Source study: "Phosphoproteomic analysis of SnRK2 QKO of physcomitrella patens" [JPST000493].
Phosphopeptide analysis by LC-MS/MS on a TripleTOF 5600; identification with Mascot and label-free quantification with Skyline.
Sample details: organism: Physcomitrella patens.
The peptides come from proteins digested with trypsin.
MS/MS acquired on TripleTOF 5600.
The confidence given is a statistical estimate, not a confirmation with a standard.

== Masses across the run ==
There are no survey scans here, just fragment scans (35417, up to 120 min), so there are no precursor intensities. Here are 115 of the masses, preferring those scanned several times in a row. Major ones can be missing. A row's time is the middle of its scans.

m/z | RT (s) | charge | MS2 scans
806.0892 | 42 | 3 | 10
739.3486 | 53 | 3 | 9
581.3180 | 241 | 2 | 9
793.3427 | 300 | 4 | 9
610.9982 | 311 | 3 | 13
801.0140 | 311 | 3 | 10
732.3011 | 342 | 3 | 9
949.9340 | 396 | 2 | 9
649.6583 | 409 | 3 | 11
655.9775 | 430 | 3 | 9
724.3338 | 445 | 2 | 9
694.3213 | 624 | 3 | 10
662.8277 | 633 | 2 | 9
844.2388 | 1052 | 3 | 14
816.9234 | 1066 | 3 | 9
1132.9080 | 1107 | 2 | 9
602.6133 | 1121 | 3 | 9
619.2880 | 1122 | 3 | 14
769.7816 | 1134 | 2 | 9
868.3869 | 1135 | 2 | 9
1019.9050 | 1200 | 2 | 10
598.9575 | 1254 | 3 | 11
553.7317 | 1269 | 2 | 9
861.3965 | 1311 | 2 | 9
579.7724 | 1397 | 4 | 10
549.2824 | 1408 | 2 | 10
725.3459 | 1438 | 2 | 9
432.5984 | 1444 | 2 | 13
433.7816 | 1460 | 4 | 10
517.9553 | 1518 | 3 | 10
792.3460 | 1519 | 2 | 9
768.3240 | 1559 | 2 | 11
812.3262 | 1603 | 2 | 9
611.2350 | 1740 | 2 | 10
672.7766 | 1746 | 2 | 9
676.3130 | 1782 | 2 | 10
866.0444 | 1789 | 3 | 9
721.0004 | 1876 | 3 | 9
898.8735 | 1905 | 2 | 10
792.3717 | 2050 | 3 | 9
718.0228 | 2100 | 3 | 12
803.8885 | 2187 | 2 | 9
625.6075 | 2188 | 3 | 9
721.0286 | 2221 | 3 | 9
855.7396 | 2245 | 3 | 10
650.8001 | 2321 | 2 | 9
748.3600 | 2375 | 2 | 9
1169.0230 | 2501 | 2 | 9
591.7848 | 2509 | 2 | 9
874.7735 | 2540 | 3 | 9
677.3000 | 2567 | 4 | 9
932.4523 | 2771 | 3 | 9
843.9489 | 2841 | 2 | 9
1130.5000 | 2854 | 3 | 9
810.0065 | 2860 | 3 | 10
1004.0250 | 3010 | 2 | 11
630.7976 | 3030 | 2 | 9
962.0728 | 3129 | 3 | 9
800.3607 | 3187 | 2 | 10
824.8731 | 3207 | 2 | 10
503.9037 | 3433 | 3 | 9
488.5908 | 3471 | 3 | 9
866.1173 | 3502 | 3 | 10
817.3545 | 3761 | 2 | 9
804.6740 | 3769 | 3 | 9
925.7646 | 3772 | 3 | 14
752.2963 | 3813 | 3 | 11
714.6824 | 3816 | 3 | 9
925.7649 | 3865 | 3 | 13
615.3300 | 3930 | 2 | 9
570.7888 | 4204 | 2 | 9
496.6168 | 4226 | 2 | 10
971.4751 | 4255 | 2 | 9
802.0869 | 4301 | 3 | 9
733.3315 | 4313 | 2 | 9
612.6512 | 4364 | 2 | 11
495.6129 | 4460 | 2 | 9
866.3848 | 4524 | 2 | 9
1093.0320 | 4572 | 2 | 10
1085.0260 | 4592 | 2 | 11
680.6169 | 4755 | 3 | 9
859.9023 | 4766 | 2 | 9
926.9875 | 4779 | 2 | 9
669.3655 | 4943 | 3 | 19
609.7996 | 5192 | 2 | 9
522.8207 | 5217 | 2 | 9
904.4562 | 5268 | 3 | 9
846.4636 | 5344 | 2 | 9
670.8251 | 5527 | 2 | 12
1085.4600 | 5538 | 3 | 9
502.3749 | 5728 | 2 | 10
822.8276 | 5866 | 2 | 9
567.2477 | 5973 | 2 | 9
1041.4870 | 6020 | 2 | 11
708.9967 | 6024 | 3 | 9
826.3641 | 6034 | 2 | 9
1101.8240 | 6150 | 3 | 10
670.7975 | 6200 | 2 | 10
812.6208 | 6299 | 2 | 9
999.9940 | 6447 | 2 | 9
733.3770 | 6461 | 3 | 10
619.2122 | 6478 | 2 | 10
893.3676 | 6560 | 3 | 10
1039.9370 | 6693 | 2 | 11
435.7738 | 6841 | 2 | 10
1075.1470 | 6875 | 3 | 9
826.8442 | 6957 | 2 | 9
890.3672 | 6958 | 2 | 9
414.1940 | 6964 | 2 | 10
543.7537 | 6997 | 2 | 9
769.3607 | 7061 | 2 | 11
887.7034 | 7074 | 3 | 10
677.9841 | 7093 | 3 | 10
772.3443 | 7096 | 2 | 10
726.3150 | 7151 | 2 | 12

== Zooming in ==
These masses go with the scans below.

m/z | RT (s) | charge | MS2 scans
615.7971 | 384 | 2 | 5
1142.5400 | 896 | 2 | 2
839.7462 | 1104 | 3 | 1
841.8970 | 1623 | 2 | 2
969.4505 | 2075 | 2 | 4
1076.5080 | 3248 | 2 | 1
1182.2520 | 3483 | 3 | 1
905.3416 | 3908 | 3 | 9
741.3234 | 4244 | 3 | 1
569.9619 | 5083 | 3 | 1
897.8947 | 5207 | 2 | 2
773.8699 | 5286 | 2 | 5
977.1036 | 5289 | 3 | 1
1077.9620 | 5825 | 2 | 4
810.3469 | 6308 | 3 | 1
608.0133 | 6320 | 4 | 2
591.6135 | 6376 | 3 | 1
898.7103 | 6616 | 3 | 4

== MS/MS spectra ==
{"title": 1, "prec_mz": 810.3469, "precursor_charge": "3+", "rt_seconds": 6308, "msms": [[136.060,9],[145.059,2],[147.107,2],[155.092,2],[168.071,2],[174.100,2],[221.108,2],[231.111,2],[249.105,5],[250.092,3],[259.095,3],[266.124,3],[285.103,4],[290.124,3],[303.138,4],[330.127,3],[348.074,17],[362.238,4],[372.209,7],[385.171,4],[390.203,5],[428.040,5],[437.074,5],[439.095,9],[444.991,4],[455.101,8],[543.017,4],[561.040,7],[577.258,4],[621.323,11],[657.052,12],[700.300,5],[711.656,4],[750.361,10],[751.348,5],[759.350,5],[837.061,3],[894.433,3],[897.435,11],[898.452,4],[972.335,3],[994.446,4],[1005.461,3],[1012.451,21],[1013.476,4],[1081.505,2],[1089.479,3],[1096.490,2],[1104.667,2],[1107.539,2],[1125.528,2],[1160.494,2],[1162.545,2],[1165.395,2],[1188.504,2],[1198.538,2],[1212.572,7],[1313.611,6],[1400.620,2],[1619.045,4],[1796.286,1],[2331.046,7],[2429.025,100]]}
Best match: HQHS[+79.9663]SSLDGSTSLDFEGSDSKK (confidence 0.30); HQHSSS[+79.9663]LDGSTSLDFEGSDSKK (confidence 0.25); HQHSS[+79.9663]SLDGSTSLDFEGSDSKK (confidence 0.25); HQHSSSLDGS[+79.9663]TSLDFEGSDSKK (confidence 0.10)
The site of the modification is ambiguous.
Fragment matches, taking the likeliest candidate:
362.238: y3+
621.323: y6+
750.361: y7+
897.435: y8+
1012.451: y9+
1125.528: y10+
1212.572: y11+
1313.611: y12+
266.124: b2+
994.446: y9-H2O+
1107.539: y10-H2O+
385.171: b3-H2O+
759.350: b7-H3PO4+
2429.025: precursor+

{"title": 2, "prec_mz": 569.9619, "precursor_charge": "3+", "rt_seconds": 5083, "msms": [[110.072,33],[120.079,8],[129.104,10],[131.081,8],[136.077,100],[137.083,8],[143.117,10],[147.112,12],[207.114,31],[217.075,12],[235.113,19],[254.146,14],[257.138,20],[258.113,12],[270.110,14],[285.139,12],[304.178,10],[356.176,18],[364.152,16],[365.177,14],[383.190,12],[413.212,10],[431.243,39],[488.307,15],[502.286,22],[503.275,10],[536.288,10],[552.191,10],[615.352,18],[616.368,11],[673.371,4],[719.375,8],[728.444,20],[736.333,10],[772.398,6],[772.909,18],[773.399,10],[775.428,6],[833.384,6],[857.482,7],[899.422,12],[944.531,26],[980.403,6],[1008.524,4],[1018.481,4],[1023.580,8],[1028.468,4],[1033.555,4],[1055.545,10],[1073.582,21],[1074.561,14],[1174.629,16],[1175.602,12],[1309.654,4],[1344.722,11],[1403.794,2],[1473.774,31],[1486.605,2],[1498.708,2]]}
Best match: YAEGLTESELLAHFK (confidence 0.90)
Fragment matches:
147.112: y1+
431.243: y3+
502.286: y4+
615.352: y5+
728.444: y6+
857.482: y7+
944.531: y8+
1073.582: y9+
1174.629: y10+
1344.722: y12+
1473.774: y13+
772.909: y14++
235.113: b2+
364.152: b3+
980.403: b9+
129.104: y1-H2O+
1055.545: y9-H2O+
833.384: b8-H2O+
207.114: a2+
285.139: internal-HF
356.176: internal-AHF
110.072: immonium H
120.079: immonium F
136.077: immonium Y

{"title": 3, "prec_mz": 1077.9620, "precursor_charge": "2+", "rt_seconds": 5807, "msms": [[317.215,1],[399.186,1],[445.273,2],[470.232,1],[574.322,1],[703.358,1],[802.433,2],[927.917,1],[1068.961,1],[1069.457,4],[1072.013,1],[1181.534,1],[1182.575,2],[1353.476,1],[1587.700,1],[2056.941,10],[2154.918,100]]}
Best match: APTAESNGNGSS[+79.9663]AEVEEQVAK (confidence 0.30); APTAESNGNGS[+79.9663]SAEVEEQVAK (confidence 0.30); APTAES[+79.9663]NGNGSSAEVEEQVAK (confidence 0.20)
The site of the modification is ambiguous.
Fragment matches, taking the likeliest candidate:
317.215: y3+
445.273: y4+
574.322: y5+
703.358: y6+
802.433: y7+
470.232: b5+
1353.476: b14+
1587.700: y16-H3PO4+
1068.961: precursor-H2O++
1069.457: precursor-NH3++
2154.918: precursor+

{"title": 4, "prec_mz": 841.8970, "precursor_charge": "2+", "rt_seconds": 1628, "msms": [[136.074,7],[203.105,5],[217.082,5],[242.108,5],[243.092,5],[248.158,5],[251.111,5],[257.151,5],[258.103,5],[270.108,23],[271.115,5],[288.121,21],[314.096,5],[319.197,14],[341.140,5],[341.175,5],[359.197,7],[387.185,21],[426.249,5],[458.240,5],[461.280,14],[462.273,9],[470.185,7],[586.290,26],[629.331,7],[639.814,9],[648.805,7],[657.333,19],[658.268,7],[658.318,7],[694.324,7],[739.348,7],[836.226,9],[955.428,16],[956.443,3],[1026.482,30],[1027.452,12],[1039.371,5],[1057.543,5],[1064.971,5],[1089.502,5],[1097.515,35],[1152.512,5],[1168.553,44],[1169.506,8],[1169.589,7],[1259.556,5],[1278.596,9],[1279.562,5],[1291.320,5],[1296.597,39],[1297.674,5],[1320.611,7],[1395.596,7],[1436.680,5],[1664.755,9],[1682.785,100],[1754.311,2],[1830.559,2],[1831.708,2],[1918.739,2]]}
Best match: DTAVQAAADTYDAAATK (confidence 0.99)
Fragment matches:
248.158: y2+
319.197: y3+
461.280: y5+
739.348: y7+
955.428: y9+
1026.482: y10+
1097.515: y11+
1168.553: y12+
1296.597: y13+
648.805: y13++
217.082: b2+
288.121: b3+
387.185: b4+
586.290: b6+
657.333: b7+
1278.596: y13-H2O+
1279.562: y13-NH3+
639.814: y13-H2O++
270.108: b3-H2O+
1089.502: b11-H2O+
629.331: a7+
1682.785: precursor+
136.074: immonium Y

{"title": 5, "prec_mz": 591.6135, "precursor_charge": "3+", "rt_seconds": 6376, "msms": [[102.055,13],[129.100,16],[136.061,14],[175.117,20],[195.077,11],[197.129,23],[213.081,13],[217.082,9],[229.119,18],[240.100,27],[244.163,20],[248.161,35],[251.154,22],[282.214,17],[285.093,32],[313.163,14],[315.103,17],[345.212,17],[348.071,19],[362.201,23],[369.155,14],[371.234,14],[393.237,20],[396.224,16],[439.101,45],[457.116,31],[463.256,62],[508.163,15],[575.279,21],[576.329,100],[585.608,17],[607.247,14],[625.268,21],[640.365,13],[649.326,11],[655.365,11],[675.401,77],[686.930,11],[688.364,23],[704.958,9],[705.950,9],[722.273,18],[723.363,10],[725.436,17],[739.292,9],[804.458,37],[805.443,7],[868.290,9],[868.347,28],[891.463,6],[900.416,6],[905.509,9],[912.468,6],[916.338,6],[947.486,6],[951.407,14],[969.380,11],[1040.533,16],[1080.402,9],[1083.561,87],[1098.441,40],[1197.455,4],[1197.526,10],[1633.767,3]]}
Best match: GSDHLDNETEVITNTK (confidence 0.99)
Fragment matches:
248.161: y2+
362.201: y3+
463.256: y4+
576.329: y5+
675.401: y6+
804.458: y7+
905.509: y8+
625.268: b6+
739.292: b7+
868.347: b8+
969.380: b9+
1098.441: b10+
1197.526: b11+
607.247: b6-H2O+
722.273: b7-NH3+
1080.402: b10-H2O+
585.608: precursor-H2O+++
229.119: internal-LD
102.055: immonium E

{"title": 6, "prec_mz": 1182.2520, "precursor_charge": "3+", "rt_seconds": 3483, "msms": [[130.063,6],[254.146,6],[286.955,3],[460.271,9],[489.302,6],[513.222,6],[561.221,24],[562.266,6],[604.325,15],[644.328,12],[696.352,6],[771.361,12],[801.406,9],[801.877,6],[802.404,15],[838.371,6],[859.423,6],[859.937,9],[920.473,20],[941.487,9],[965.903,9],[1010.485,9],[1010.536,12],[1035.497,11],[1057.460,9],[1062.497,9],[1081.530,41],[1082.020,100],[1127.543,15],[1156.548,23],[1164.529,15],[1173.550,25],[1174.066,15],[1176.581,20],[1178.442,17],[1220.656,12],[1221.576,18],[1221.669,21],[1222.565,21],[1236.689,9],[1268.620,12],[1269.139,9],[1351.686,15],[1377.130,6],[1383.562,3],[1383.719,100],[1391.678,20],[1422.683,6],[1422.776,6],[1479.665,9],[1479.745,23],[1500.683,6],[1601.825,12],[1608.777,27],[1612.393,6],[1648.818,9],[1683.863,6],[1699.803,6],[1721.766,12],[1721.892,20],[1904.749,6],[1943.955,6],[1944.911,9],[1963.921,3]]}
Best match: VAGGPLGEITDPIYPGGSFDPLGLADDPDTFAELK (confidence 0.60)
Fragment matches:
460.271: y4+
920.473: y8+
1035.497: y9+
1221.576: y11+
1391.678: y13+
1601.825: y15+
801.406: y15++
1081.530: y21++
1220.656: b13+
1383.719: b14+
1943.955: b20+
1699.803: y16-NH3+
1176.581: precursor-NH3+++

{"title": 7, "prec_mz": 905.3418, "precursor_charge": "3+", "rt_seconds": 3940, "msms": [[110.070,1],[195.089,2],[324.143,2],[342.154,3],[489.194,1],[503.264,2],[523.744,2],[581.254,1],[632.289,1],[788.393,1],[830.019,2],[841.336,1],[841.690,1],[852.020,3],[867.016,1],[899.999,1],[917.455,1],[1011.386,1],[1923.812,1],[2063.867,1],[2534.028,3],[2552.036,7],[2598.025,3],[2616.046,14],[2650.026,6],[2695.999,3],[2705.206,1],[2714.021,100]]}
Best match: HGFM[+15.9949]GM[+15.9949]GGGSSSSSSS[+79.9663]DEEREGAAER (confidence 0.15); HGFM[+15.9949]GM[+15.9949]GGGSSSSS[+79.9663]SSDEEREGAAER (confidence 0.10); HGFM[+15.9949]GM[+15.9949]GGGSSS[+79.9663]SSSSDEEREGAAER (confidence 0.10); HGFM[+15.9949]GM[+15.9949]GGGSS[+79.9663]SSSSSDEEREGAAER (confidence 0.10)
The site of the modification is ambiguous.
Fragment matches, taking the likeliest candidate:
503.264: y5+
632.289: y6+
788.393: y7+
917.455: y8+
523.744: y9++
581.254: y10++
1011.386: y20++
195.089: b2+
342.154: b3+
489.194: b4+
1923.812: y20-H3PO4+
324.143: b3-H2O+
110.070: immonium H

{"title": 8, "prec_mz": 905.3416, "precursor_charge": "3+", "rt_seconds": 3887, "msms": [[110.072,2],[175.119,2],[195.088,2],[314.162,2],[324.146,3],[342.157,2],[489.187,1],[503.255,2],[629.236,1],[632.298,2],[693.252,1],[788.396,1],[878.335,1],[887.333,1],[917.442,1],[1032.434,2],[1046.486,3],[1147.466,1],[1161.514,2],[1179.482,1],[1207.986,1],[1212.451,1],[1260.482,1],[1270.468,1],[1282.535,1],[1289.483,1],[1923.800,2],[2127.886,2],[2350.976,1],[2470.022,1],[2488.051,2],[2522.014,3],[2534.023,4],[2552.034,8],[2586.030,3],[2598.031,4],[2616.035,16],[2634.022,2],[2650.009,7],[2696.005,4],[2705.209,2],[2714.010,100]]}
Best match: HGFM[+15.9949]GM[+15.9949]GGGSSSSS[+79.9663]SSDEEREGAAER (confidence 0.25); HGFM[+15.9949]GM[+15.9949]GGGSSSSSS[+79.9663]SDEEREGAAER (confidence 0.20); HGFM[+15.9949]GM[+15.9949]GGGSSSSSSS[+79.9663]DEEREGAAER (confidence 0.20); HGFM[+15.9949]GM[+15.9949]GGGSSSS[+79.9663]SSSDEEREGAAER (confidence 0.05)
The site of the modification is ambiguous.
Fragment matches, taking the likeliest candidate:
175.119: y1+
503.255: y5+
632.298: y6+
788.396: y7+
917.442: y8+
1046.486: y9+
1161.514: y10+
1260.482: y24++
195.088: b2+
342.157: b3+
489.187: b4+
693.252: b6+
1212.451: b13+
1270.468: b25++
1923.800: y20-H3PO4+
2127.886: y22-H3PO4+
324.146: b3-H2O+
314.162: a3+
2714.010: precursor+
110.072: immonium H

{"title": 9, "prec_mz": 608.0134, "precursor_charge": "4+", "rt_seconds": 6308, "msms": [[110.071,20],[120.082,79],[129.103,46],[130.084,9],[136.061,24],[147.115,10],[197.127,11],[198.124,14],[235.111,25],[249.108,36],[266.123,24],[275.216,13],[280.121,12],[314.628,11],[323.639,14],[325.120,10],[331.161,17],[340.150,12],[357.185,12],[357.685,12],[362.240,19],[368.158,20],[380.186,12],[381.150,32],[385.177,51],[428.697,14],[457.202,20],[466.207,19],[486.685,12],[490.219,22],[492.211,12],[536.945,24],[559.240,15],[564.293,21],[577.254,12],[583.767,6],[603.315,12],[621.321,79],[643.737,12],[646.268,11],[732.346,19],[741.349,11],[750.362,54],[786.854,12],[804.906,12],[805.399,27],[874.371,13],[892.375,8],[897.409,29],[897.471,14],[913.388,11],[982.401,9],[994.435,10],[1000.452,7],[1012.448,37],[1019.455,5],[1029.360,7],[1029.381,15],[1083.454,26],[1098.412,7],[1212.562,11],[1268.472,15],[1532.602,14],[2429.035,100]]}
Best match: HQHSS[+79.9663]SLDGSTSLDFEGSDSKK (confidence 0.55); HQHSSS[+79.9663]LDGSTSLDFEGSDSKK (confidence 0.35); HQHS[+79.9663]SSLDGSTSLDFEGSDSKK (confidence 0.05)
The site of the modification is ambiguous.
Fragment matches, taking the likeliest candidate:
147.115: y1+
362.240: y3+
564.293: y5+
621.321: y6+
750.362: y7+
1012.448: y9+
1212.562: y11+
786.854: y15++
266.123: b2+
490.219: b4+
486.685: b8++
1029.381: b9+
1532.602: b14+
129.103: y1-H2O+
130.084: y1-NH3+
603.315: y6-H2O+
732.346: y7-H2O+
994.435: y9-H2O+
385.177: b3-H2O+
559.240: b5-H3PO4+
280.121: b5-H3PO4++
646.268: b6-H3PO4+
323.639: b6-H3PO4++
380.186: b7-H3PO4++
874.371: b8-H3PO4+
466.207: b9-H3PO4++
1098.412: b10-H2O+
643.737: b12-H2O++
2429.035: precursor+
331.161: internal-DSK
110.071: immonium H
120.082: immonium F

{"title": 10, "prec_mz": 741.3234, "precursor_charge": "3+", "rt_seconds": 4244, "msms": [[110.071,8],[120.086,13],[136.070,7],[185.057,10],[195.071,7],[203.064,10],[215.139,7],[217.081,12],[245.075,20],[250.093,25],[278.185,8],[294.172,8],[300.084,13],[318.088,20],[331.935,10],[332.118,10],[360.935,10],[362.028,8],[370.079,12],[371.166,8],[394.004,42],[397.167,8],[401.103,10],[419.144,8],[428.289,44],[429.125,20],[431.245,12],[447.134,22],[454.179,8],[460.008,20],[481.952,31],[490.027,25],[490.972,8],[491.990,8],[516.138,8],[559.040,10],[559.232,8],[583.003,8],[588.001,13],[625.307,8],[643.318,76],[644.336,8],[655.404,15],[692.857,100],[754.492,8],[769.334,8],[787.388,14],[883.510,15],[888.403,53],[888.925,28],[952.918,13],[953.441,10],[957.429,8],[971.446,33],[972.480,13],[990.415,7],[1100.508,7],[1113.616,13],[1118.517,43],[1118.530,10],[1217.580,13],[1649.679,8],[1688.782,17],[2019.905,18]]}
Best match: DSDESDGGELVFGGVDPDHFK (confidence 0.99)
Fragment matches:
431.245: y3+
643.318: y5+
971.446: y9+
1118.530: y10+
1217.580: y11+
787.388: y15++
1688.782: y16+
888.403: y17++
952.918: y18++
2019.905: y19+
203.064: b2+
318.088: b3+
447.134: b4+
625.307: y5-H2O+
371.166: y6-NH3++
953.441: y9-H2O+
1100.508: y10-H2O+
185.057: b2-H2O+
300.084: b3-H2O+
429.125: b4-H2O+
110.071: immonium H

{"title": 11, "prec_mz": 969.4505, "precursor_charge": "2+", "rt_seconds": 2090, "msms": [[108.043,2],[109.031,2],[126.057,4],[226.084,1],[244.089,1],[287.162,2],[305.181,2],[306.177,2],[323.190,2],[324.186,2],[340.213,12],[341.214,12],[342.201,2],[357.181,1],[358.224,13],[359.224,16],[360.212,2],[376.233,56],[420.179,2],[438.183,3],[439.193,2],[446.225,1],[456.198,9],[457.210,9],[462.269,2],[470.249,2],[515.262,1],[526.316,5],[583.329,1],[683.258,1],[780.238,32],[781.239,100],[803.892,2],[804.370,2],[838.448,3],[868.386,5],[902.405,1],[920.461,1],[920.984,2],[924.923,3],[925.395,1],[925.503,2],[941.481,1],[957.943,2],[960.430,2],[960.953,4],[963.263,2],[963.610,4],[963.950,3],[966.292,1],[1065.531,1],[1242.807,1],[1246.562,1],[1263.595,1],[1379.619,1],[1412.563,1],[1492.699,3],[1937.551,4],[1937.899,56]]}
Best match: RQLQGPGTSS[+79.9663]ATDLNELA (confidence 0.45); RQLQGPGTS[+79.9663]SATDLNELA (confidence 0.40)
The site of the modification is ambiguous.
Fragment matches, taking the likeliest candidate:
446.225: y4+
526.316: b4+
583.329: b5+
838.448: b8+
925.503: b9+
1379.619: b13+
1492.699: b14+
868.386: b16++
924.923: b17++
1065.531: b11-H3PO4+
1246.562: b12-H2O+
920.461: precursor-H3PO4++
960.430: precursor-H2O++
960.953: precursor-NH3++
1937.899: precursor+

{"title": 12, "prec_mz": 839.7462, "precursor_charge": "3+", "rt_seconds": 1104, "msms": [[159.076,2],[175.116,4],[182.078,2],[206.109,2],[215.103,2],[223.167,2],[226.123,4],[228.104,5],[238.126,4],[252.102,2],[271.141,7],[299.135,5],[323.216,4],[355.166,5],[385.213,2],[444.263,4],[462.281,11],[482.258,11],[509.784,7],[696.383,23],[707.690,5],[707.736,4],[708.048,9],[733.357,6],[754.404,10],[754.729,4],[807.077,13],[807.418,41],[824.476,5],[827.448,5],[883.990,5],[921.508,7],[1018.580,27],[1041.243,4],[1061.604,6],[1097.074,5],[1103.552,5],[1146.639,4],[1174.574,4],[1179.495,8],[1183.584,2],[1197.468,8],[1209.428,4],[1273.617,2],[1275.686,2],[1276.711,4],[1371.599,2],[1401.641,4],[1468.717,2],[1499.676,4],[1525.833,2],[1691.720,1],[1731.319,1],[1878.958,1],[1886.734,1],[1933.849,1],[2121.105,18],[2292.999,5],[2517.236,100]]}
Best match: SAS[+79.9663]APQELQHLEQPPKPQQPAR (confidence 0.85); S[+79.9663]ASAPQELQHLEQPPKPQQPAR (confidence 0.15)
The site of the modification is ambiguous.
Fragment matches, taking the likeliest candidate:
175.116: y1+
696.383: y6+
824.476: y7+
1018.580: y9+
509.784: y9++
1146.639: y10+
1275.686: y11+
1525.833: y13+
827.448: y14++
883.990: y15++
2121.105: y18+
159.076: b2+
1371.599: b12+
1499.676: b13+
754.404: y13-H2O++
1878.958: y16-NH3+
299.135: b4-H3PO4+
1273.617: b12-H3PO4+
807.077: precursor-H3PO4+++
2517.236: precursor+

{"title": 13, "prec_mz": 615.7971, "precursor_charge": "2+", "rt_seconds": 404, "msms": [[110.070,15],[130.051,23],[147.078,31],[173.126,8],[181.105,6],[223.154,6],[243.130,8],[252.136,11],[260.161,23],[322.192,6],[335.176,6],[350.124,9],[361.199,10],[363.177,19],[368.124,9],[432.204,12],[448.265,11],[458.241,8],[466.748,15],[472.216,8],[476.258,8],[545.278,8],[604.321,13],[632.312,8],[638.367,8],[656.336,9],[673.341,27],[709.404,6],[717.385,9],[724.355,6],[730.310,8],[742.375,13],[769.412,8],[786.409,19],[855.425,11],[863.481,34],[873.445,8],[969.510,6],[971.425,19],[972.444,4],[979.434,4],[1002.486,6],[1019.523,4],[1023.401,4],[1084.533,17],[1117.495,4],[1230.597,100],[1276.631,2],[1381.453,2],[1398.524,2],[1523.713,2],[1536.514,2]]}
Best match: LSS[+79.9663]PGAHLQIQ (confidence 0.85); LS[+79.9663]SPGAHLQIQ (confidence 0.10)
The site of the modification is ambiguous.
Fragment matches, taking the likeliest candidate:
147.078: y1+
260.161: y2+
638.367: y5+
709.404: y6+
863.481: y8+
1117.495: y10+
368.124: b3+
730.310: b7+
971.425: b9+
1084.533: b10+
130.051: y1-NH3+
243.130: y2-NH3+
466.748: y9-H3PO4++
1019.523: y10-H3PO4+
632.312: b7-H3PO4+
873.445: b9-H3PO4+
173.126: a2+
1230.597: precursor+
322.192: internal-AHL
363.177: internal-PGAH
604.321: internal-PGAHLQ
110.070: immonium H

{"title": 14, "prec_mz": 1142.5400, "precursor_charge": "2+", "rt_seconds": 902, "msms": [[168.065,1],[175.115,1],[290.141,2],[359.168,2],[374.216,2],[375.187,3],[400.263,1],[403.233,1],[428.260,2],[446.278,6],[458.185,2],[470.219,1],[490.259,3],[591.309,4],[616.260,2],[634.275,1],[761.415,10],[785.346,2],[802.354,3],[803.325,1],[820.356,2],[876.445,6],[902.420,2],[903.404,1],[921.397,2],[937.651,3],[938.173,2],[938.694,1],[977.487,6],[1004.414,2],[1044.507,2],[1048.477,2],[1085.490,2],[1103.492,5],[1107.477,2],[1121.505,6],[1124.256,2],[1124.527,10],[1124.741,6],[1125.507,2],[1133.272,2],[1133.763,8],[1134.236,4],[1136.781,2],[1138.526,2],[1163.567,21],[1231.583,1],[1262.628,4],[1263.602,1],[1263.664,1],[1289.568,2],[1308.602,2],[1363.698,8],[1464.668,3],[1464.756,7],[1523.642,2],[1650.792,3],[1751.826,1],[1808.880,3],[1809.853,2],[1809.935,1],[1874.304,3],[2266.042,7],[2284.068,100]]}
Best match: AESSTGTWTTVWTDGLTSLDR (confidence 0.99)
Fragment matches:
175.115: y1+
290.141: y2+
403.233: y3+
490.259: y4+
591.309: y5+
761.415: y7+
876.445: y8+
977.487: y9+
1163.567: y10+
1262.628: y11+
1363.698: y12+
1464.756: y13+
1650.792: y14+
1751.826: y15+
1808.880: y16+
634.275: b7+
820.356: b8+
921.397: b9+
1121.505: b11+
1523.642: b14+
458.185: b5-H2O+
616.260: b7-H2O+
1004.414: b10-H2O+
1103.492: b11-H2O+
1289.568: b12-H2O+
2284.068: precursor+

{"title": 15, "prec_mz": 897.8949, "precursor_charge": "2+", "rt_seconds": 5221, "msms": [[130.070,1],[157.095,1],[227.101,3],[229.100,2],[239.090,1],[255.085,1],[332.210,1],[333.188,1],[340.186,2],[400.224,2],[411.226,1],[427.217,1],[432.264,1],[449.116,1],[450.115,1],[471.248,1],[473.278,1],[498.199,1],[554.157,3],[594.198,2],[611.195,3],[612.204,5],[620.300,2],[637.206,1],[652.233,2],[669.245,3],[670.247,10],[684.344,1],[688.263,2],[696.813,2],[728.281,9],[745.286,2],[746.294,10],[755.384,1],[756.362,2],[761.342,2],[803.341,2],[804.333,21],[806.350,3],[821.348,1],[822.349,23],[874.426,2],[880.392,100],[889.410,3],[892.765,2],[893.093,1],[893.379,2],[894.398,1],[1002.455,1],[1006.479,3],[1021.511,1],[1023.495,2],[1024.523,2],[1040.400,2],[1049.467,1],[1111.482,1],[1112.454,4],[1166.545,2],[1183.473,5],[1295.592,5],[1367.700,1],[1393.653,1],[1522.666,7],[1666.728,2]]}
Best match: WSPELAAAC[+305.0682]EVWK (confidence 0.25)
Fragment matches:
333.188: y2+
432.264: y3+
1040.400: y6+
1111.482: y7+
1295.592: y9+
761.342: y11++
684.344: b6+
755.384: b7+

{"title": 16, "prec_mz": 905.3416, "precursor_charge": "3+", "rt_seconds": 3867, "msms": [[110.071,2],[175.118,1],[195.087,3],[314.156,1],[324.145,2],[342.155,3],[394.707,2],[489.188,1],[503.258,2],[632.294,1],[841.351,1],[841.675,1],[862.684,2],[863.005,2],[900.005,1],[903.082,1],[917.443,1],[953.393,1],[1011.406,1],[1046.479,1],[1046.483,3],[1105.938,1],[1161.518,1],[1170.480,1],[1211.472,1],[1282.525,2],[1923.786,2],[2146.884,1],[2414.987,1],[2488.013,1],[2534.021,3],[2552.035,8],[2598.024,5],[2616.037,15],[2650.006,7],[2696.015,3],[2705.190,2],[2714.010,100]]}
Best match: HGFM[+15.9949]GM[+15.9949]GGGS[+79.9663]SSSSSSDEEREGAAER (confidence 0.15); HGFM[+15.9949]GM[+15.9949]GGGSS[+79.9663]SSSSSDEEREGAAER (confidence 0.15); HGFM[+15.9949]GM[+15.9949]GGGSSS[+79.9663]SSSSDEEREGAAER (confidence 0.10); HGFM[+15.9949]GM[+15.9949]GGGSSSS[+79.9663]SSSDEEREGAAER (confidence 0.10)
The site of the modification is ambiguous.
Fragment matches, taking the likeliest candidate:
175.118: y1+
503.258: y5+
632.294: y6+
394.707: y7++
917.443: y8+
1046.483: y9+
1161.518: y10+
1011.406: y20++
195.087: b2+
342.155: b3+
489.188: b4+
1923.786: y20-H3PO4+
1211.472: y24-H3PO4++
324.145: b3-H2O+
314.156: a3+
2714.010: precursor+
110.071: immonium H

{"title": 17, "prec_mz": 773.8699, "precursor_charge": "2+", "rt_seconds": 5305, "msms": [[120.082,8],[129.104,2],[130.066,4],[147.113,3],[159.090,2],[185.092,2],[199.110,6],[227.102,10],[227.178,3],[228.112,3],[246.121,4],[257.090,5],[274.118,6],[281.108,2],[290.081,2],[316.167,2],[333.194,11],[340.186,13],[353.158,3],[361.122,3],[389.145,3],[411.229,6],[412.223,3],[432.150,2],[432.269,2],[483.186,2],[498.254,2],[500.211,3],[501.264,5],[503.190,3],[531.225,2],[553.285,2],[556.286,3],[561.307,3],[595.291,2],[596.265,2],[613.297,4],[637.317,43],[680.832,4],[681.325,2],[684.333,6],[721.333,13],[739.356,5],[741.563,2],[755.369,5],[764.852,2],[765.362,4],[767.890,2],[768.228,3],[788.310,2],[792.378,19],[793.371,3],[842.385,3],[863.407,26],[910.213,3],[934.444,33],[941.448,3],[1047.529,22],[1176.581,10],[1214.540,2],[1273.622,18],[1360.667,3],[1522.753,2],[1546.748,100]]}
Best match: WSPELAAAC[+57.0215]EVWK (confidence 0.99)
Fragment matches:
147.113: y1+
333.194: y2+
561.307: y4+
721.333: y5+
792.378: y6+
863.407: y7+
934.444: y8+
1047.529: y9+
1176.581: y10+
1273.622: y11+
637.317: y11++
1360.667: y12+
680.832: y12++
274.118: b2+
500.211: b4+
613.297: b5+
684.333: b6+
755.369: b7+
1214.540: b11+
129.104: y1-H2O+
316.167: y2-NH3+
353.158: b3-H2O+
595.291: b5-H2O+
246.121: a2+
765.362: precursor-NH3++
185.092: internal-SP
199.110: internal-PE-CO
227.102: internal-PE
290.081: internal-C[+57.0215]E
340.186: internal-PEL
389.145: internal-C[+57.0215]EV
159.090: immonium W

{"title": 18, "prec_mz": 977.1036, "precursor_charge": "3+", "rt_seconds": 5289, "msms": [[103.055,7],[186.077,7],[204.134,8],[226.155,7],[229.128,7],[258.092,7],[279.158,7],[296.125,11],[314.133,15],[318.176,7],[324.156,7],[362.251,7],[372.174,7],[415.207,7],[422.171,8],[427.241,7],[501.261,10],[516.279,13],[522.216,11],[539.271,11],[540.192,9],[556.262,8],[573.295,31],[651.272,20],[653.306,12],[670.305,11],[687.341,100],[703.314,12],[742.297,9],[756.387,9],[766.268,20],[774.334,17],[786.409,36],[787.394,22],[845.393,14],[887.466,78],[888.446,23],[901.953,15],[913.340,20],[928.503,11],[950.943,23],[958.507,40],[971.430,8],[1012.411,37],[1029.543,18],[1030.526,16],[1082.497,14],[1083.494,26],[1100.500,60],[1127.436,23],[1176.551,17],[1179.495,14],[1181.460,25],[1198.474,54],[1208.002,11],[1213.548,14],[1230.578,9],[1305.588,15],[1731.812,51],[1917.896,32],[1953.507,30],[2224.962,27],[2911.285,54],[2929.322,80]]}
Best match: QIS[+79.9663]NNEFVDAPTDLEM[+15.9949]AATVNGPTNGK (confidence 0.99)
Fragment matches:
204.134: y2+
318.176: y3+
516.279: y5+
573.295: y6+
687.341: y7+
786.409: y8+
887.466: y9+
958.507: y10+
1029.543: y11+
1176.551: y12+
1305.588: y13+
653.306: y13++
1731.812: y17+
1917.896: y19+
1082.497: y21++
766.268: b6+
913.340: b7+
1012.411: b8+
1127.436: b9+
1198.474: b10+
556.262: y6-NH3+
670.305: y7-NH3+
950.943: y19-NH3++
1100.500: b10-H3PO4+
1181.460: b10-NH3+
2224.962: b20-H2O+
971.430: precursor-NH3+++
296.125: internal-PTD-H2O
314.133: internal-PTD

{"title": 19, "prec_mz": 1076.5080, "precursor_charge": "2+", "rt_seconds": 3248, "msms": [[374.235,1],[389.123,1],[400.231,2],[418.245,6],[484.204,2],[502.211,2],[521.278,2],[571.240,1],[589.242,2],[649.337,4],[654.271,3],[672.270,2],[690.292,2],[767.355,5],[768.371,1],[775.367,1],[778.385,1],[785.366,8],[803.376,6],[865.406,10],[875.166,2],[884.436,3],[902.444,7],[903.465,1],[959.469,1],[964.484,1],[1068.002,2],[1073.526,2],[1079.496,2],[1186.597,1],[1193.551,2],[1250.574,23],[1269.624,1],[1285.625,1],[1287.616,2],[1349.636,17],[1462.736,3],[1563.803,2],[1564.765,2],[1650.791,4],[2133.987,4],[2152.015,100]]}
Best match: DGSELSTIVGNDVSEQM[+15.9949]VQK (confidence 0.99)
Fragment matches:
374.235: y3+
521.278: y4+
649.337: y5+
778.385: y6+
865.406: y7+
964.484: y8+
1079.496: y9+
1193.551: y10+
1250.574: y11+
1349.636: y12+
1462.736: y13+
1650.791: y15+
389.123: b4+
502.211: b5+
589.242: b6+
690.292: b7+
803.376: b8+
902.444: b9+
959.469: b10+
1073.526: b11+
1287.616: b13+
484.204: b5-H2O+
571.240: b6-H2O+
785.366: b8-H2O+
884.436: b9-H2O+
1068.002: precursor-NH3++
2152.015: precursor+

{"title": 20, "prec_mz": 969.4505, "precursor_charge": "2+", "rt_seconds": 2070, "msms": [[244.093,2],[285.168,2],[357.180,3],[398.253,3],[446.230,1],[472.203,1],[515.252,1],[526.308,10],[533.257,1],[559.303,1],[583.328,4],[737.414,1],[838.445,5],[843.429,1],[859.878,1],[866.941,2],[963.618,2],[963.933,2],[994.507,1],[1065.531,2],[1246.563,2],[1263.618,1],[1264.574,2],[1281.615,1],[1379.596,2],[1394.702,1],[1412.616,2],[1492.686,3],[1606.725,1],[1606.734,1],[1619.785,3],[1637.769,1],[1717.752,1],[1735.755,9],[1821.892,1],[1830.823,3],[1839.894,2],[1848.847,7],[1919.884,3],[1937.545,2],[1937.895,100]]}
Best match: RQLQGPGTS[+79.9663]SATDLNELA (confidence 0.50); RQLQGPGTSS[+79.9663]ATDLNELA (confidence 0.45)
The site of the modification is ambiguous.
Fragment matches, taking the likeliest candidate:
446.230: y4+
559.303: y5+
1412.616: y14+
285.168: b2+
398.253: b3+
526.308: b4+
583.328: b5+
737.414: b7+
838.445: b8+
1264.574: b12+
1379.596: b13+
1492.686: b14+
1606.725: b15+
1735.755: b16+
1848.847: b17+
994.507: b10-H3PO4+
1065.531: b11-H3PO4+
1246.563: b12-H2O+
1281.615: b13-H3PO4+
1394.702: b14-H3PO4+
1637.769: b16-H3PO4+
1717.752: b16-H2O+
859.878: b16-NH3++
1830.823: b17-H2O+
1937.895: precursor+
357.180: internal-LNE
472.203: internal-DLNE

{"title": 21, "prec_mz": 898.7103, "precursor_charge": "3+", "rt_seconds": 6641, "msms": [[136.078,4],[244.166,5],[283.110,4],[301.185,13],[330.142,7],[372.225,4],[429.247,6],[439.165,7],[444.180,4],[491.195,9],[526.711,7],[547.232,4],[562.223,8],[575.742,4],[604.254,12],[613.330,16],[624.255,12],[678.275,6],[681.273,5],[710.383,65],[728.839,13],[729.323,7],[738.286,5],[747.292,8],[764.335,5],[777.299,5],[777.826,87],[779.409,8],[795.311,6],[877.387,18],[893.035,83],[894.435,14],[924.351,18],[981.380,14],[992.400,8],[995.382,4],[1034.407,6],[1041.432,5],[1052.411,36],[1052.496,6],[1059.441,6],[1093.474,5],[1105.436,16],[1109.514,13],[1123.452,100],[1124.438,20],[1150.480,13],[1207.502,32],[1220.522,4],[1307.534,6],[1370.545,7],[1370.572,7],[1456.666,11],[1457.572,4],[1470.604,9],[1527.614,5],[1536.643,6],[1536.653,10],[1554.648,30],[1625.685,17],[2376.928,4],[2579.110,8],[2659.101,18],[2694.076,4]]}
Best match: no confident match

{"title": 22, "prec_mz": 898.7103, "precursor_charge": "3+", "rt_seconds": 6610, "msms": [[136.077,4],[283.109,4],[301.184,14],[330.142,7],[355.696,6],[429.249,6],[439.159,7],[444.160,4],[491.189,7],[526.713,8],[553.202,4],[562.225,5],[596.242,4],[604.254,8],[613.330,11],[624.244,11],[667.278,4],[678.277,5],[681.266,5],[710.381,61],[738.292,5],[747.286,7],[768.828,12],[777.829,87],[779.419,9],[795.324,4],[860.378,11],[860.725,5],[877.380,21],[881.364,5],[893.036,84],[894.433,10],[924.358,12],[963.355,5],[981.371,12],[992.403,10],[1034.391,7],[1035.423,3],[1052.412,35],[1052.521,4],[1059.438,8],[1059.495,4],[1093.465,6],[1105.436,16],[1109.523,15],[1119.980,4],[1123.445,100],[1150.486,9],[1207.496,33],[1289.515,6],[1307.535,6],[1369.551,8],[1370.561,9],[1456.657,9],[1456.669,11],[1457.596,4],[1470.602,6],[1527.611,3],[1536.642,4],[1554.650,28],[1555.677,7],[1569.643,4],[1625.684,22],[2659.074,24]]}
Best match: unknown

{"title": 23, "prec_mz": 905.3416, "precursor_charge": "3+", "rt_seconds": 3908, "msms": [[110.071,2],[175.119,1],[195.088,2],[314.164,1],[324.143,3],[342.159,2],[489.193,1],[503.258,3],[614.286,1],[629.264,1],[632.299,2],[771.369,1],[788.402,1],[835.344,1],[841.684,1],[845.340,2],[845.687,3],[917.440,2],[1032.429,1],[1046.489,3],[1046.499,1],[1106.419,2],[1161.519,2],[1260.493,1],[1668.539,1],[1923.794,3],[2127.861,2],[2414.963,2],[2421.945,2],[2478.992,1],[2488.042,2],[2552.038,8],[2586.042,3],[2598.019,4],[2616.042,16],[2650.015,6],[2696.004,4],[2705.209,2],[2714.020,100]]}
Best match: HGFM[+15.9949]GM[+15.9949]GGGS[+79.9663]SSSSSSDEEREGAAER (confidence 0.15); HGFM[+15.9949]GM[+15.9949]GGGSS[+79.9663]SSSSSDEEREGAAER (confidence 0.15); HGFM[+15.9949]GM[+15.9949]GGGSSS[+79.9663]SSSSDEEREGAAER (confidence 0.15); HGFM[+15.9949]GM[+15.9949]GGGSSSS[+79.9663]SSSDEEREGAAER (confidence 0.15)
The site of the modification is ambiguous.
Fragment matches, taking the likeliest candidate:
175.119: y1+
503.258: y5+
632.299: y6+
788.402: y7+
917.440: y8+
1046.489: y9+
1161.519: y10+
195.088: b2+
342.159: b3+
489.193: b4+
1668.539: b17+
614.286: y6-H2O+
771.369: y7-NH3+
1923.794: y20-H3PO4+
2127.861: y22-H3PO4+
2421.945: y24-H3PO4+
2478.992: y25-H3PO4+
324.143: b3-H2O+
314.164: a3+
2714.020: precursor+
110.071: immonium H

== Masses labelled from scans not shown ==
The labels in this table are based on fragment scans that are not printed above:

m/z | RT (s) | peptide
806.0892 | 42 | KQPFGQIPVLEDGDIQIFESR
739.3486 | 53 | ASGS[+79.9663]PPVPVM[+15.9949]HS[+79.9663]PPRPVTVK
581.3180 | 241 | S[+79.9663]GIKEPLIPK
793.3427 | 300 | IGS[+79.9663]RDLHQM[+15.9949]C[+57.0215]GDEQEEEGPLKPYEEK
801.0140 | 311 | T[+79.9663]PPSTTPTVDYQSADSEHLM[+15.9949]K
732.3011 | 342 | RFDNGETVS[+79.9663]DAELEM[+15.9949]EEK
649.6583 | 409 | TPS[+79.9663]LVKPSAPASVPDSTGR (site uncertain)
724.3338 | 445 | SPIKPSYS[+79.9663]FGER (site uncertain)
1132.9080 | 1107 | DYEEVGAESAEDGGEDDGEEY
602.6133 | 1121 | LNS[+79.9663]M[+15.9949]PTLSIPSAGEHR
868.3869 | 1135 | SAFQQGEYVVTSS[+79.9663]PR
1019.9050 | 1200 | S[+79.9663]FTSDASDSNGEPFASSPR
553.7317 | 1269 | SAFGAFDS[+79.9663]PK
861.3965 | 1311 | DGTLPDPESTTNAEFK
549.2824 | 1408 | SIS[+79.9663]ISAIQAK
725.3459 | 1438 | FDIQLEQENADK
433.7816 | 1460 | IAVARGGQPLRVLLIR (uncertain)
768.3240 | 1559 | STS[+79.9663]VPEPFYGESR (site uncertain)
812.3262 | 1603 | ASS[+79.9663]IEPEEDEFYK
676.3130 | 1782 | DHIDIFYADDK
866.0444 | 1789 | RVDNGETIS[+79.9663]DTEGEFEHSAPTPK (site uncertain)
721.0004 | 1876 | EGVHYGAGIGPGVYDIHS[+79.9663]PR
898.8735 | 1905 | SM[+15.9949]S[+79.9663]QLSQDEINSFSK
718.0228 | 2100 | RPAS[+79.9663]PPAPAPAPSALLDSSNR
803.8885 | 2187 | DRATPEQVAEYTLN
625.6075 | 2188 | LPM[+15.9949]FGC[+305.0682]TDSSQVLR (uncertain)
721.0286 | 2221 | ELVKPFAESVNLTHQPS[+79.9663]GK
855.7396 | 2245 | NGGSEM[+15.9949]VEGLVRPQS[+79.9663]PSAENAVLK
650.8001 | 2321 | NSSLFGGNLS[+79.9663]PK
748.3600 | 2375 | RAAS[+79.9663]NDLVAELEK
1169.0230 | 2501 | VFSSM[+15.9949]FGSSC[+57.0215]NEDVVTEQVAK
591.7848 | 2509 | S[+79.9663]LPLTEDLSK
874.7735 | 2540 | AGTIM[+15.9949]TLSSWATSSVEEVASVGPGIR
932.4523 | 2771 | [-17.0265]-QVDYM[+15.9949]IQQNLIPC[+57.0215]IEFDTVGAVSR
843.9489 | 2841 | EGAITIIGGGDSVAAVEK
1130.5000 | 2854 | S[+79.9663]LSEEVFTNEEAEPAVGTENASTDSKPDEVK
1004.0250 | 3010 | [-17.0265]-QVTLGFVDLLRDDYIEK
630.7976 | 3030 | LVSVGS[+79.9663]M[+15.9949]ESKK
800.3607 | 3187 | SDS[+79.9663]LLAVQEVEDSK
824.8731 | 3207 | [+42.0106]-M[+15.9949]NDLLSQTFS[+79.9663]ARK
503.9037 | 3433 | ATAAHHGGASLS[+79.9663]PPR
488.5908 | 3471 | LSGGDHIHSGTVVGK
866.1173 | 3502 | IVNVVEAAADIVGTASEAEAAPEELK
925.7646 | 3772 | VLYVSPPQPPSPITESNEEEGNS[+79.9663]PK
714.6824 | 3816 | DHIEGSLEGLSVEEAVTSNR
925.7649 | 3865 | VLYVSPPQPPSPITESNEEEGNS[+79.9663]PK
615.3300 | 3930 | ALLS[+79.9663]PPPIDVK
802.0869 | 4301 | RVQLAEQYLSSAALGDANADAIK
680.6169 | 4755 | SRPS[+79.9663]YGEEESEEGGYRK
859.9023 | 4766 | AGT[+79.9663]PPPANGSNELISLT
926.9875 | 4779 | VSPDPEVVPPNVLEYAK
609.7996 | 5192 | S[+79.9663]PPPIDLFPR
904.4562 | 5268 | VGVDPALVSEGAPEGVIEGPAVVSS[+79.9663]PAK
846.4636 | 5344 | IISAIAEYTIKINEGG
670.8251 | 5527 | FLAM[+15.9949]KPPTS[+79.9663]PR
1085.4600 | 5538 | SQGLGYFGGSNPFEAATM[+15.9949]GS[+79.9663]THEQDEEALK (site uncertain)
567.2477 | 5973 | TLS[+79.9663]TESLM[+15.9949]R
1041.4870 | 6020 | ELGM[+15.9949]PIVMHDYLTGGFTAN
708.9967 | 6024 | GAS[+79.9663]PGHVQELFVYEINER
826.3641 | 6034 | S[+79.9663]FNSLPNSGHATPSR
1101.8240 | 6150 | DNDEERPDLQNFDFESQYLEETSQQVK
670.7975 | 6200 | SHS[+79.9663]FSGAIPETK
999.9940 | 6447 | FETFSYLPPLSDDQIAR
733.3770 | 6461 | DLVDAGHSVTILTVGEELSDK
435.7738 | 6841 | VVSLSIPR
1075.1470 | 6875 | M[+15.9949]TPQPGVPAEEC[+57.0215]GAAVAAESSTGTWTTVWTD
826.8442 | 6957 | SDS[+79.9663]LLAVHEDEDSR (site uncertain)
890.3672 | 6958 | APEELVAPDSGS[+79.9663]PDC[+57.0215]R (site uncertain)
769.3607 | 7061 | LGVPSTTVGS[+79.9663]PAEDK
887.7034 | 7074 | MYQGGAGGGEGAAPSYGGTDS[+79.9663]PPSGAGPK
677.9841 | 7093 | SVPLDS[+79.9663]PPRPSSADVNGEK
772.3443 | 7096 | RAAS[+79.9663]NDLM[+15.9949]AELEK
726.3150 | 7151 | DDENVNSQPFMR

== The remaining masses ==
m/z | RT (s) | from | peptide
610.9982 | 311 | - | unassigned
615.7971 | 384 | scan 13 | LSS[+79.9663]PGAHLQIQ (site uncertain)
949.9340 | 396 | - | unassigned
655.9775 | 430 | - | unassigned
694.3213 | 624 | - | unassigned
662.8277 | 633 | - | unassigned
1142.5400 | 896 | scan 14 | AESSTGTWTTVWTDGLTSLDR
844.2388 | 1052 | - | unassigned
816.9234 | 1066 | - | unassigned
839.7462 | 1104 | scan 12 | SAS[+79.9663]APQELQHLEQPPKPQQPAR (site uncertain)
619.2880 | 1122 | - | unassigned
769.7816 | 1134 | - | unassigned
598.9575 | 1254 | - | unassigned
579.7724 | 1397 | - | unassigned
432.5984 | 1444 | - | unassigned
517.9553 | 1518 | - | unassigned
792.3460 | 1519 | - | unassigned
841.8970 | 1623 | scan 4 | DTAVQAAADTYDAAATK
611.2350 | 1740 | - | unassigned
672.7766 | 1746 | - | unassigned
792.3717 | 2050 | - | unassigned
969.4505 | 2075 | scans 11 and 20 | RQLQGPGTS[+79.9663]SATDLNELA (site uncertain)
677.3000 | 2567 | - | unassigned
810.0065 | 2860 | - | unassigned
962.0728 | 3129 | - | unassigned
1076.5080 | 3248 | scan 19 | DGSELSTIVGNDVSEQM[+15.9949]VQK
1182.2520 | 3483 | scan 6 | VAGGPLGEITDPIYPGGSFDPLGLADDPDTFAELK (uncertain)
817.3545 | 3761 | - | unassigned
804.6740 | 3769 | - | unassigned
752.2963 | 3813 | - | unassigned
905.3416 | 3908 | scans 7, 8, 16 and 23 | HGFM[+15.9949]GM[+15.9949]GGGSSSSS[+79.9663]SSDEEREGAAER (only a guess)
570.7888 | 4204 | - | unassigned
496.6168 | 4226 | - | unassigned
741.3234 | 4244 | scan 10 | DSDESDGGELVFGGVDPDHFK
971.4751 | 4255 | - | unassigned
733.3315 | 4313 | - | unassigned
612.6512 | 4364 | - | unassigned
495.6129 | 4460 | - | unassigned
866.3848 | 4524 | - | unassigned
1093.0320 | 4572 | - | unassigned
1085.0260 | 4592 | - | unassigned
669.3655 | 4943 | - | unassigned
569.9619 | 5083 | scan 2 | YAEGLTESELLAHFK
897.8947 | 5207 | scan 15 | WSPELAAAC[+305.0682]EVWK (only a guess)
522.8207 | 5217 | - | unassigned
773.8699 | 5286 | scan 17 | WSPELAAAC[+57.0215]EVWK
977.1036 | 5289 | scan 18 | QIS[+79.9663]NNEFVDAPTDLEM[+15.9949]AATVNGPTNGK
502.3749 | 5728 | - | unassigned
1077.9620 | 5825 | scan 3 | APTAESNGNGSS[+79.9663]AEVEEQVAK (site uncertain)
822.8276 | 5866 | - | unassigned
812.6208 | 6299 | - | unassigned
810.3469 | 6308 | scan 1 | HQHS[+79.9663]SSLDGSTSLDFEGSDSKK (site uncertain)
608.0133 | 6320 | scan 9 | HQHSS[+79.9663]SLDGSTSLDFEGSDSKK (site uncertain)
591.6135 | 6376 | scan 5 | GSDHLDNETEVITNTK
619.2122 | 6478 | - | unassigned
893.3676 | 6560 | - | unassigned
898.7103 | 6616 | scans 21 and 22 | unassigned
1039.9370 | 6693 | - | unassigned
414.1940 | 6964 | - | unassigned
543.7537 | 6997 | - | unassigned